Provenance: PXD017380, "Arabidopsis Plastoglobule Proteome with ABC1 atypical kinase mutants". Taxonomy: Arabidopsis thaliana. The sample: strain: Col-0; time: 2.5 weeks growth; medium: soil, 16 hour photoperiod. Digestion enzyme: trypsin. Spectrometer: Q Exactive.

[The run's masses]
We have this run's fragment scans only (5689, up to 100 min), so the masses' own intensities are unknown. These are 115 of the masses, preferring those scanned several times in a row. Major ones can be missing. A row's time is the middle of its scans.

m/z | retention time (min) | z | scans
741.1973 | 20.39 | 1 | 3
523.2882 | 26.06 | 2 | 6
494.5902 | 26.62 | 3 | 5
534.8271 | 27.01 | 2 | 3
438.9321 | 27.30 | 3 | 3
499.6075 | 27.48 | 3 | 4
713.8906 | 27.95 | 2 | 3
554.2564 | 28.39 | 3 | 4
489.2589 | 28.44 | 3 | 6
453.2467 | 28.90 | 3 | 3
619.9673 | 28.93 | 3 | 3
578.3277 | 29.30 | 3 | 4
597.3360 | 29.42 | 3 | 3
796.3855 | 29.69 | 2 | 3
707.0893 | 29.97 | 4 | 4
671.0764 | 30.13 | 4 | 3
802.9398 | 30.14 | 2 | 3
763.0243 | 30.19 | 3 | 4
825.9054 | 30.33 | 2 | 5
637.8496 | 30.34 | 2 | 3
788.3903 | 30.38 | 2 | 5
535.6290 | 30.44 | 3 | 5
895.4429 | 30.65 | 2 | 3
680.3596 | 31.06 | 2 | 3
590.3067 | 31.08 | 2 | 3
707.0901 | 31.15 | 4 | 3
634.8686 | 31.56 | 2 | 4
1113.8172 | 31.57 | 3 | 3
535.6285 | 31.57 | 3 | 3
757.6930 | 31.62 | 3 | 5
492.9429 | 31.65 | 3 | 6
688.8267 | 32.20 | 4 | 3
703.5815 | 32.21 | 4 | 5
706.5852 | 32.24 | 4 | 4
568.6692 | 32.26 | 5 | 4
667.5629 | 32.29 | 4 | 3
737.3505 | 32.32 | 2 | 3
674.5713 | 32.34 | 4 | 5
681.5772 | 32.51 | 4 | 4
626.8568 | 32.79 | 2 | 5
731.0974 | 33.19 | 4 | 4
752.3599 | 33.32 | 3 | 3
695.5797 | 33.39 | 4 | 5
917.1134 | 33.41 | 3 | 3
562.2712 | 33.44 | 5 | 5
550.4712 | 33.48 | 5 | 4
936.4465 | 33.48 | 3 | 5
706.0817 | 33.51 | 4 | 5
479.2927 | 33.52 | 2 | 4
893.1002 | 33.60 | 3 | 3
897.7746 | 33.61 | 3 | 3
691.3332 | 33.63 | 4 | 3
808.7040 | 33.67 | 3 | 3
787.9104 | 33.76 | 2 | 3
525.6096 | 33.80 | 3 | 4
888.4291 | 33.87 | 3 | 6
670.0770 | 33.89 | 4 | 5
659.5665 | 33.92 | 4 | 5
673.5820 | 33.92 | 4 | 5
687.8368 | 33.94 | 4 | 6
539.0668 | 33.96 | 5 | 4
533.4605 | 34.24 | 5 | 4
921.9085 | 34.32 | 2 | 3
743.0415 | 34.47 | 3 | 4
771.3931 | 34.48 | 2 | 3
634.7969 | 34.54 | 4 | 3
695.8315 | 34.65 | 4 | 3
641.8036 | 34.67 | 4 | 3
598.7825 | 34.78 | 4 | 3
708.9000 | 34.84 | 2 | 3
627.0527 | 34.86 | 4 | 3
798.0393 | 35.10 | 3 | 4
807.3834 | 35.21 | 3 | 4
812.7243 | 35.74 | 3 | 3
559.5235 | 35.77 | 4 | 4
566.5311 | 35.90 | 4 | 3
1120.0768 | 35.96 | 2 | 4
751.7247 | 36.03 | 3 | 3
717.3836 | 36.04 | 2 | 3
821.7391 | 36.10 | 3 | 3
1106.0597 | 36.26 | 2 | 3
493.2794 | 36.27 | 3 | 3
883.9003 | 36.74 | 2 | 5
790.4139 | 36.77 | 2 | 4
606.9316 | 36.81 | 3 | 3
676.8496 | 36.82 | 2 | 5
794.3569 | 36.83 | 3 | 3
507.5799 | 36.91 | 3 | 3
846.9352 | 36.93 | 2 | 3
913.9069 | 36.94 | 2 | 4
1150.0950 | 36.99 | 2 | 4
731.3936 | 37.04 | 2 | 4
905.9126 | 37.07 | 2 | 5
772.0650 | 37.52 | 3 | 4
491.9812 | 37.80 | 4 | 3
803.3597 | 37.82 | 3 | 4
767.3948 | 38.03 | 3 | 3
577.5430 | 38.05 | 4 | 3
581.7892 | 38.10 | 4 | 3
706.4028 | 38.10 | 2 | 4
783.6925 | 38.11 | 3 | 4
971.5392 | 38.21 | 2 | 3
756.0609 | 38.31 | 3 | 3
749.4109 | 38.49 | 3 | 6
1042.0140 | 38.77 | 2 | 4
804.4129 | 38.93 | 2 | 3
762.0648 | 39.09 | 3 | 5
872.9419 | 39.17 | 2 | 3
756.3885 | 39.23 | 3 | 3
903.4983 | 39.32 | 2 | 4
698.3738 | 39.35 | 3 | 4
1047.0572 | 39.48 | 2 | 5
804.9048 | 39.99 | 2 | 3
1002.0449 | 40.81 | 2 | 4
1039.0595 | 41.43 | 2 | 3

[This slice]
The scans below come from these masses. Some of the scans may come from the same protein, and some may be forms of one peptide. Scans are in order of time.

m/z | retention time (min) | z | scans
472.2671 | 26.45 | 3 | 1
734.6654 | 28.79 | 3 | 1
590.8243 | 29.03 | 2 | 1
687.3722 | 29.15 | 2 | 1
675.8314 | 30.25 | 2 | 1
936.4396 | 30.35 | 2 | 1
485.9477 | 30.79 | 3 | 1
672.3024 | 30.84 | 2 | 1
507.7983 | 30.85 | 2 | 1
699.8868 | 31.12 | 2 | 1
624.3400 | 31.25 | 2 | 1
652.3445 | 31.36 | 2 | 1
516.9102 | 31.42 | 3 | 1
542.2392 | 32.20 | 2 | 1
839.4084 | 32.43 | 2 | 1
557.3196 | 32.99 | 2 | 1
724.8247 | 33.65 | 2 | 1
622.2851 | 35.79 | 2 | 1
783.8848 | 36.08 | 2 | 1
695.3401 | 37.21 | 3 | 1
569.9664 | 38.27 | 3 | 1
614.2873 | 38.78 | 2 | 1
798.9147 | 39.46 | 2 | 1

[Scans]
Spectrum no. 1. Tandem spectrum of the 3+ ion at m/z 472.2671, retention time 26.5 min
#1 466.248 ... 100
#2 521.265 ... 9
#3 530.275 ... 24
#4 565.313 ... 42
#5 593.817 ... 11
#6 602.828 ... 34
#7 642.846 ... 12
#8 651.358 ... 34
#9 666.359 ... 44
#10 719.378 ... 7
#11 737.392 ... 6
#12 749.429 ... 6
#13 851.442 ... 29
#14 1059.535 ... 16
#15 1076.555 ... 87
Identified fragments: y4 (466.248); y5 +V (565.313); y6 +T (666.359); y8 +GQ (851.442); y10 +PQ (1076.555); y11(2+) +K (602.828); y12(2+) +P (651.358); b7 (749.429); y10-NH3 (1059.535); y11-H2O(2+) (593.817); y12-NH3(2+) (642.846)
Hits:
1) LPKPQGQTVGSFR (confidence 99%)
Protein: Protoporphyrinogen oxidase 1, chloroplastic (PPOX1, P55826)

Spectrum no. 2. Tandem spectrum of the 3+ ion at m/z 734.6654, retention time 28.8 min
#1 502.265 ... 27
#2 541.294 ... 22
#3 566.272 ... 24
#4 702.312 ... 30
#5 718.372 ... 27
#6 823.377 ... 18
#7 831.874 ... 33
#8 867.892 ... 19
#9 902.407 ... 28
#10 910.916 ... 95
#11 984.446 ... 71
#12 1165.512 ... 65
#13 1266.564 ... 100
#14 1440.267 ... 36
Identified fragments: none
Hits: not identified

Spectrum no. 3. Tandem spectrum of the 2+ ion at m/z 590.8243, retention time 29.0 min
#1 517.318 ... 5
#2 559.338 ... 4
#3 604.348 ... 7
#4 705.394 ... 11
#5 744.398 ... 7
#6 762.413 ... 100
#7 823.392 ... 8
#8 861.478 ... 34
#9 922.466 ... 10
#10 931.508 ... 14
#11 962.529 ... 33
Identified fragments: y4 (517.318); y5 +S (604.348); y6 +T (705.394); y7 +G (762.413); y8 +V (861.478); y9 +T (962.529); y7-H2O (744.398)
Hits:
1) AFTVGTSQTIR (confidence 99%)
Protein: Alanine--tRNA ligase, chloroplastic/mitochondrial (EMB86, Q9FFC7)

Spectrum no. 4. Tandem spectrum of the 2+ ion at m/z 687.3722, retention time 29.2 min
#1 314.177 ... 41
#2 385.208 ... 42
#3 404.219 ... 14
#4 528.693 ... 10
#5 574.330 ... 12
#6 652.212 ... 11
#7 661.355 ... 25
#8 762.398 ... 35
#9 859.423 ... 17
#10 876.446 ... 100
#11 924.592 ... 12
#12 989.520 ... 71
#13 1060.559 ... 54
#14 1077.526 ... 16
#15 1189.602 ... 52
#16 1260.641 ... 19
Identified fragments: y3 +QEK (404.219); y5 +GL (574.330); y6 +S (661.355); y7 +T (762.398); y8 +N (876.446); y9 +L (989.520); y10 +A (1060.559); y11 +E (1189.602); y12 +A (1260.641); b3 +IAE (314.177); b4 +A (385.208); y8-NH3 (859.423)
Hits:
1) IAEALNTSGLQEK (confidence 99%)
Protein: Acetyl-coenzyme A carboxylase carboxyl transferase subunit alpha, chloroplastic (CAC3, Q9LD43)

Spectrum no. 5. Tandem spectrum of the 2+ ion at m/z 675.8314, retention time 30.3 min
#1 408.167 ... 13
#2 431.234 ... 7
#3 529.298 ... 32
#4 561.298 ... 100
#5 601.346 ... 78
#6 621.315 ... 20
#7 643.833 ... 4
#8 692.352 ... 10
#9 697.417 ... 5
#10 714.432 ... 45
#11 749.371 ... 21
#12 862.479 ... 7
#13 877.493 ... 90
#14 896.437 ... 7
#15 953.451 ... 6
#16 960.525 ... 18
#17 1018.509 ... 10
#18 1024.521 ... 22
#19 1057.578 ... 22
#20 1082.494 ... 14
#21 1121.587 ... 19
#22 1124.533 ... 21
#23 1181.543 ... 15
Identified fragments: y3 +QQR (431.234); y5 +GL (601.346); y6 +L (714.432); y7 +Y (877.493); y8 +M(ox) (1024.521); y9 +P (1121.587); y9(2+) (561.298); y9-CH4SO(2+) (529.298); precursor-CH4SO(2+) (643.833)
Hits:
1) NDPM(ox)YLGLQQR (confidence 99%)
Protein: NAD-dependent malic enzyme 1, mitochondrial (NAD-ME1, Q9SIU0)

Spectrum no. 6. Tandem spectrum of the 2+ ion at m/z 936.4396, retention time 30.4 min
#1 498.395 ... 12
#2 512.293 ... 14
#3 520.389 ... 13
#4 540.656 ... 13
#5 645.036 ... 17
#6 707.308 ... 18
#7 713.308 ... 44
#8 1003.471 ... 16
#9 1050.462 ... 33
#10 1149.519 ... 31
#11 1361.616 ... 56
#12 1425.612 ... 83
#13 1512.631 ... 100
Identified fragments: y5 (707.308); y8 +NQT (1050.462); y11 +PDY (1425.612); y11(2+) (713.308); y12 +S (1512.631)
Hits:
1) IFVSPDYNQTM(ox)EQQR (confidence 90%)
Protein: Acyl-coenzyme A oxidase 3, peroxisomal (ACX3, P0CZ23) (or a close relative)

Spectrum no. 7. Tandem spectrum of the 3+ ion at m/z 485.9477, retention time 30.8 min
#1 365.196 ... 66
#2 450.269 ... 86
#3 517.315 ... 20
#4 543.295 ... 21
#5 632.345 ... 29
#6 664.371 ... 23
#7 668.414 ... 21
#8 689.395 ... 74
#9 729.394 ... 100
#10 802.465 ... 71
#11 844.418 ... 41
Identified fragments: y4 (517.315); y5 +D (632.345); y6 +P (729.394); y6(2+) (365.196); y7 +D (844.418); y9(2+) +LK (543.295); y11(2+) +EL (664.371)
Hits:
1) KELLKDPDALWK (confidence 99%)
Protein: Glucose-6-phosphate isomerase 1, chloroplastic (PGI1, Q8H103)

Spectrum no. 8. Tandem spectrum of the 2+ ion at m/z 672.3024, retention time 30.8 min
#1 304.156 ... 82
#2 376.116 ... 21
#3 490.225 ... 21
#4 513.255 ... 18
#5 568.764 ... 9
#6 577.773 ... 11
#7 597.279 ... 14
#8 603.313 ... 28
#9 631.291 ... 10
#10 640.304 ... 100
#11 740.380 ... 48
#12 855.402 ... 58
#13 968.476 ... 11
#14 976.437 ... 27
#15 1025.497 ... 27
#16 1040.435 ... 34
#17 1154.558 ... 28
Identified fragments: y2 +ER (304.156); y4 +AD (490.225); y5 +L (603.313); y6 +H (740.380); y7 +D (855.402); y8 +I (968.476); y9 +G (1025.497); y9(2+) (513.255); y10 +E (1154.558); y10(2+) (577.773); b3 +(ac)-M(ox)EG (376.116); b9 (1040.435); y10-H2O(2+) (568.764); b9-CH4SO (976.437)
Hits:
1) (ac)-M(ox)EGIDHLADER (confidence 99%)
Protein: Peroxisomal acyl-coenzyme A oxidase 1 (ACX1, O65202)

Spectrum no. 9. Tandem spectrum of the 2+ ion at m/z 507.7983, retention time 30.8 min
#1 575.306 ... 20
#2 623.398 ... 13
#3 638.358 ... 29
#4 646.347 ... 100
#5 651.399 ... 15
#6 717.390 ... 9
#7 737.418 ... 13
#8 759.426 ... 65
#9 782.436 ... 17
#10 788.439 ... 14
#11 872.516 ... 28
Identified fragments: y5 (575.306); y6 +A (646.347); y7 +I (759.426); y8 +L (872.516)
Hits:
1) AALIADEIAK (confidence 90%)
Protein: Pyruvate, phosphate dikinase 1, chloroplastic (PPDK, O23404)

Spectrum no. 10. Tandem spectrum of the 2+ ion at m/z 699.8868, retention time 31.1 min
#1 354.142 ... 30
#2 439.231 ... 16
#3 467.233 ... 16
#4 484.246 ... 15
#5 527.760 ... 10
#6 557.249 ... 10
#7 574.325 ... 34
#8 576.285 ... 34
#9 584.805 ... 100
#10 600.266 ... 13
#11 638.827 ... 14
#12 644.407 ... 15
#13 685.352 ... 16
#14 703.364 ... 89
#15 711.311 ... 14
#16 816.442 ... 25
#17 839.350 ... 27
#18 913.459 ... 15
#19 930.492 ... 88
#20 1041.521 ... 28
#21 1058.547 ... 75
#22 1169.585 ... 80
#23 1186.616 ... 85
Identified fragments: y5 (574.325); y6 +E (703.364); y7 +I (816.442); y8 +N (930.492); y9 +Q (1058.547); y10 +Q (1186.616); y6-H2O (685.352); y8-NH3 (913.459); y9-NH3 (1041.521); y10-NH3 (1169.585); y10-H2O(2+) (584.805)
Hits:
1) VIQQNIENELAK (confidence 99%)
Protein: Chaperone protein ClpB3, chloroplastic (CLPB3, Q9LF37)

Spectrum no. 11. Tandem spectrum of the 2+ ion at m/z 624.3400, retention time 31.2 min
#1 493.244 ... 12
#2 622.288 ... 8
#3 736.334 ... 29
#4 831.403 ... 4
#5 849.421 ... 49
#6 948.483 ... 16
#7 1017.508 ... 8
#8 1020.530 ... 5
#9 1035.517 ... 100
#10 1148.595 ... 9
Identified fragments: y4 (493.244); y5 +E (622.288); y6 +N (736.334); y7 +L (849.421); y8 +V (948.483); y9 +S (1035.517); y10 +L (1148.595); y7-H2O (831.403); y9-H2O (1017.508)
Hits:
1) VLSVLNEATC(pam)K (confidence 70%)
Protein: Glucose-6-phosphate isomerase 1, chloroplastic (PGI1, Q8H103), if the peptide is right

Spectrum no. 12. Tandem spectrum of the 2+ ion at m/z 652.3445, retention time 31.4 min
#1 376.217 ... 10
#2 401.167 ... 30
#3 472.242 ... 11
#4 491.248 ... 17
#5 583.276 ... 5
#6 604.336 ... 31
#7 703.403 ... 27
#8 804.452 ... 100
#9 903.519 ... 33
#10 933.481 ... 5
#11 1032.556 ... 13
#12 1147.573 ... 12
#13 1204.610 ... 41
Identified fragments: y4 (376.217); y5 +D (491.248); y6 +L (604.336); y7 +V (703.403); y8 +T (804.452); y9 +V (903.519); y10 +E (1032.556); y11 +D (1147.573); y12 +G (1204.610); b4 (401.167); b6-H2O (583.276)
Hits:
1) VGDEVTVLDATGK (confidence 99%)
Protein: Dihydropyrimidinase (PYD2, Q9FMP3)

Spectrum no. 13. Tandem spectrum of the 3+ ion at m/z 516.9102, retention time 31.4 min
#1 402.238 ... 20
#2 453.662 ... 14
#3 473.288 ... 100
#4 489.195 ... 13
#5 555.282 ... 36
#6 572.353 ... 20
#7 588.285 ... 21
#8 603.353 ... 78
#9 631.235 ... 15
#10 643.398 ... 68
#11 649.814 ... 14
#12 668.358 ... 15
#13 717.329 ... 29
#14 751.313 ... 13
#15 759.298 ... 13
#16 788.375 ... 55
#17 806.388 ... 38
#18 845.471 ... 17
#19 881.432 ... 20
Identified fragments: y5 (473.288); y6 +V (572.353); y7 +A (643.398); y12(2+) (649.814); b5 (631.235); b6 +Q (759.298)
Hits:
1) SYLENQM(ox)AVALGGR with an aluminium ion in place of three protons (+23.958 Da); the site is not settled (confidence 40%)
Protein: ATP-dependent zinc metalloprotease FTSH 5, chloroplastic (FTSH5, Q9FH02) (or a close relative), if the peptide is right

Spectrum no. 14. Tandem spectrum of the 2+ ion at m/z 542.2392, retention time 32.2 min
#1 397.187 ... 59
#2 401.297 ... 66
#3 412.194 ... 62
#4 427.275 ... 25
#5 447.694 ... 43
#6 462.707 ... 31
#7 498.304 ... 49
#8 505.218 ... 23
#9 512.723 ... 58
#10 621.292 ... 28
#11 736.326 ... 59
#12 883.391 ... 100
Identified fragments: y5 (621.292); y6 +D (736.326); y7 +F (883.391)
Hits:
1) AEFDVEDMK (confidence 90%)
Protein: Peroxisomal acyl-coenzyme A oxidase 1 (ACX1, O65202)

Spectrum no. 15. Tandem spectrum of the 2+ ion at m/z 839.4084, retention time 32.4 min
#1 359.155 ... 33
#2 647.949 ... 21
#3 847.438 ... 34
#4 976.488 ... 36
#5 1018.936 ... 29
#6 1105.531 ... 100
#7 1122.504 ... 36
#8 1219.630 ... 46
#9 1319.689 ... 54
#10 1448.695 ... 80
Identified fragments: none
Hits: no peptide assigned

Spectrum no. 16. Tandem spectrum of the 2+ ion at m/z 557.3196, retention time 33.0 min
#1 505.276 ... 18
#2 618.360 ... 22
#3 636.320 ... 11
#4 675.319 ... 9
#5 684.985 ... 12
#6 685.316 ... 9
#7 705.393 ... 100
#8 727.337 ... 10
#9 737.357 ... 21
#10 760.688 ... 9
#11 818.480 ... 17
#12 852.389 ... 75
Identified fragments: y4 (505.276); y5 +L (618.360); y6 +S (705.393); y7 +I (818.480)
Hits:
1) (pyro)-QALISLSDKR (confidence 90%)
Protein: hypothetical protein (AT9943_LOCUS8524, A0A7G2EHA6)

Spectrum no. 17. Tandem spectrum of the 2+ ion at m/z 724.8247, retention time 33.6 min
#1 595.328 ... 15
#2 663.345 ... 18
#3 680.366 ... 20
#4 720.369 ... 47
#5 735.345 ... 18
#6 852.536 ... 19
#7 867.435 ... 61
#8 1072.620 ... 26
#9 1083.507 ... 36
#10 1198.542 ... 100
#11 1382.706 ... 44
Identified fragments: y7 (663.345); y8 +G (720.369); y9 +F (867.435); y11 +SE (1083.507); y12 +D (1198.542)
Hits:
1) SYDSEFGGFGSAPK (confidence 90%)
Protein: hypothetical protein (AT9943_LOCUS14718, A0A7G2EZS6)

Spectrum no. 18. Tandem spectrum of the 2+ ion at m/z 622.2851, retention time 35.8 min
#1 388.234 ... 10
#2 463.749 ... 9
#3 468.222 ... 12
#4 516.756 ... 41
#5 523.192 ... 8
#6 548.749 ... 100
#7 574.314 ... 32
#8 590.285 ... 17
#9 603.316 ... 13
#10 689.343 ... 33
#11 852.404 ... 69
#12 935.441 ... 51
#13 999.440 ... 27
Identified fragments: y4 (388.234); y5 +W (574.314); y6 +D (689.343); y7 +Y (852.404); y8 +M(ox) (999.440); y9(2+) +P (548.749); y8-CH4SO (935.441); y9-CH4SO(2+) (516.756); precursor-CH4SO(2+) (590.285); int(PM(ox)YD) (523.192)
Hits:
1) FPM(ox)YDWVGGR (confidence 99%)
Protein: Glucose-6-phosphate isomerase 1, chloroplastic (PGI1, Q8H103)

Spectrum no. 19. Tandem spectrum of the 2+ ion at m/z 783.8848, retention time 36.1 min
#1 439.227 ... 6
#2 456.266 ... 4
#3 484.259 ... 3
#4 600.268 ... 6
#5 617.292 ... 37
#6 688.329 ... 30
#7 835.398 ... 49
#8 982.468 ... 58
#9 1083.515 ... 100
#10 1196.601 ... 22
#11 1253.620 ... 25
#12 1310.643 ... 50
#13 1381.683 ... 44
Identified fragments: y5 (617.292); y6 +A (688.329); y7 +F (835.398); y8 +F (982.468); y9 +T (1083.515); y10 +L (1196.601); y11 +G (1253.620); y12 +G (1310.643); y13 +A (1381.683); b6 (484.259); y5-NH3 (600.268)
Hits:
1) GQAGGLTFFAPSEER (confidence 99%)
Protein: ATP-dependent zinc metalloprotease FTSH 5, chloroplastic (FTSH5, Q9FH02) (or a close relative)

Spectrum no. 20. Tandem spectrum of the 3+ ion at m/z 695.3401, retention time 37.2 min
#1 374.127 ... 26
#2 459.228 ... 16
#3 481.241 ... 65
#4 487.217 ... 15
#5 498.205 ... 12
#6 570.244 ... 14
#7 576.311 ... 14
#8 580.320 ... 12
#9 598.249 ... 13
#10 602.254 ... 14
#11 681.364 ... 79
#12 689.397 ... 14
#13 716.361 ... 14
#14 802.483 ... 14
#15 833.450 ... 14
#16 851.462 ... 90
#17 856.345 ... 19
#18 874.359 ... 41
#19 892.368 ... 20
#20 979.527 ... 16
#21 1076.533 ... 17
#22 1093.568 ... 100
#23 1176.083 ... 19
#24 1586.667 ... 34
Identified fragments: y4 (481.241); y5 +V (580.320); y6 +T (681.364); y8 +GL (851.462); y9 +Q (979.527); y10 +N (1093.568); b8 (892.368); y8-H2O (833.450); y10-NH3 (1076.533); b4-H2O (487.217); b5-H2O (602.254); b8-H2O (874.359)
Hits:
1) EFDLDGNTVNQGLTVYGNK (confidence 90%)
Protein: Glucose-6-phosphate isomerase 1, chloroplastic (PGI1, Q8H103)

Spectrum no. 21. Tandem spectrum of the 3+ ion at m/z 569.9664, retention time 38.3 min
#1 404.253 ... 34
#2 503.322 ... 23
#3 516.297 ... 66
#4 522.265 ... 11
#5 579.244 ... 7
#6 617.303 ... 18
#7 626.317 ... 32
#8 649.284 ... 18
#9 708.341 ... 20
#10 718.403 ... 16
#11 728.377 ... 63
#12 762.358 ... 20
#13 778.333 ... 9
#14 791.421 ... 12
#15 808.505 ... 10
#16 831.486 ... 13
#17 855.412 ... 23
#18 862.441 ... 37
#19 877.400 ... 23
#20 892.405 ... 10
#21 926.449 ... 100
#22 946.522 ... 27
Identified fragments: y4 (404.253); y5 +V (503.322); y7 +SQ (718.403); y8 +L (831.486); y9 +D (946.522); b6 (649.284); b7 +I (762.358); b8 +D (877.400)
Hits:
1) VAEIPDIDLSQVGVTK + an aluminium ion in place of three protons (+23.958 Da) (site open) (confidence 40%)
Protein: Phosphoglucomutase, chloroplastic (PGMP, Q9SCY0), if the peptide is right

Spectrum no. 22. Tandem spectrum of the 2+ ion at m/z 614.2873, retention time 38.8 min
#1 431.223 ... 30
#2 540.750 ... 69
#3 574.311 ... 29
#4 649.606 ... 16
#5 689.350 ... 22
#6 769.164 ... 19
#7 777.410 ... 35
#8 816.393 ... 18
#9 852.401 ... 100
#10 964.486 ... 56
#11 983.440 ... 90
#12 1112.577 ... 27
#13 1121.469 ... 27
Relative to scan 18, the neutral mass is about 16.00 Da lighter. Shared peaks include that scan's y5 and y7. Shifted by that mass, divided by the ion's charge: scan 18's y8 to 983.440, y9(2+) to 540.750.
Identified fragments: y5 (574.311); y7 +YD (852.401); y8 +M (983.440); y9(2+) +P (540.750)
Hits:
1) FPMYDWVGGR (confidence 99%)
Protein: Glucose-6-phosphate isomerase 1, chloroplastic (PGI1, Q8H103)

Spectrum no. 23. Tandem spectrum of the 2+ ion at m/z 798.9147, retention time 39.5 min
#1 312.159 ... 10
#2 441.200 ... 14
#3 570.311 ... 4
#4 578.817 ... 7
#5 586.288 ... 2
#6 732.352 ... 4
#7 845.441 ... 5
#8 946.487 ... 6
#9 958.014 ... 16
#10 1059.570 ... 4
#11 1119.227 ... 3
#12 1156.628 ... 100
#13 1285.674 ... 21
Identified fragments: y6 (732.352); y7 +L (845.441); y8 +T (946.487); y9 +L (1059.570); y10 +P (1156.628); y10(2+) (578.817); y11 +E (1285.674); b3 +DPV (312.159); b4 +E (441.200); y5-NH3 (586.288); y10-NH3(2+) (570.311)
Hits:
1) DPVEPLTLEEIADR (confidence 90%)
Protein: Glucose-6-phosphate isomerase 1, chloroplastic (PGI1, Q8H103)

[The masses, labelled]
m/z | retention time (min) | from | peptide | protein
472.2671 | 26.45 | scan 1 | LPKPQGQTVGSFR | PPOX1
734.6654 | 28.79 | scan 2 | unknown | -
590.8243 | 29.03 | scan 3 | AFTVGTSQTIR | EMB86
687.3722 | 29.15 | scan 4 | IAEALNTSGLQEK | CAC3
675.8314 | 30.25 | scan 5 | NDPM(ox)YLGLQQR | NAD-ME1
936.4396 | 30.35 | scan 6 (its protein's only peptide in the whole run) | IFVSPDYNQTM(ox)EQQR | ACX3 (or a close relative) (rests on one peptide)
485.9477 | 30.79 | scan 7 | KELLKDPDALWK | PGI1
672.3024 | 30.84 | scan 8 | (ac)-M(ox)EGIDHLADER | ACX1
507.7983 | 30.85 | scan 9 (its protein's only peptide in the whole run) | AALIADEIAK | PPDK (rests on one peptide)
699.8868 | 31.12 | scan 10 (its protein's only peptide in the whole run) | VIQQNIENELAK | CLPB3 (rests on one peptide)
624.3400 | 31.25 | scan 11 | VLSVLNEATC(pam)K (uncertain) | PGI1, if the peptide is right
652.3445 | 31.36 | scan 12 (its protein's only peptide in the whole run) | VGDEVTVLDATGK | PYD2 (rests on one peptide)
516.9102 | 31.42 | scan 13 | SYLENQM(ox)AVALGGR with an aluminium ion in place of three protons (+23.958 Da) (unlocalised) (only a guess) | FTSH5 (or a close relative), if the peptide is right
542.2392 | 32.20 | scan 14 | AEFDVEDMK | ACX1
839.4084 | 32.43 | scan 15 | unknown | -
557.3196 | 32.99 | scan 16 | (pyro)-QALISLSDKR | hypothetical protein (A0A7G2EHA6)
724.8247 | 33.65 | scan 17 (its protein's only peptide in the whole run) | SYDSEFGGFGSAPK | hypothetical protein (A0A7G2EZS6) (rests on one peptide)
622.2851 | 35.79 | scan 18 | FPM(ox)YDWVGGR | PGI1
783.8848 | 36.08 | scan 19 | GQAGGLTFFAPSEER | FTSH5 (or a close relative)
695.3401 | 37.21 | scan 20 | EFDLDGNTVNQGLTVYGNK | PGI1
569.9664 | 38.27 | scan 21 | VAEIPDIDLSQVGVTK, carrying an aluminium ion in place of three protons (+23.958 Da) at an undetermined site (only a guess) | PGMP, if the peptide is right
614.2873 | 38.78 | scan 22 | FPMYDWVGGR | PGI1
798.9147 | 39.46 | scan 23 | DPVEPLTLEEIADR | PGI1

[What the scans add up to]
- Scans 7, 18, 20, 22 and 23: 4 peptides of Glucose-6-phosphate isomerase 1, chloroplastic (PGI1, Q8H103). These scans cover residues 65-76, 299-308, 397-415 and 550-563 of its 613 residues. Scan 11 may belong here too.
- Scans 8 and 14: 2 peptides of Peroxisomal acyl-coenzyme A oxidase 1 (ACX1, O65202). These scans cover residues 1-11 and 14-22 of its 664 residues.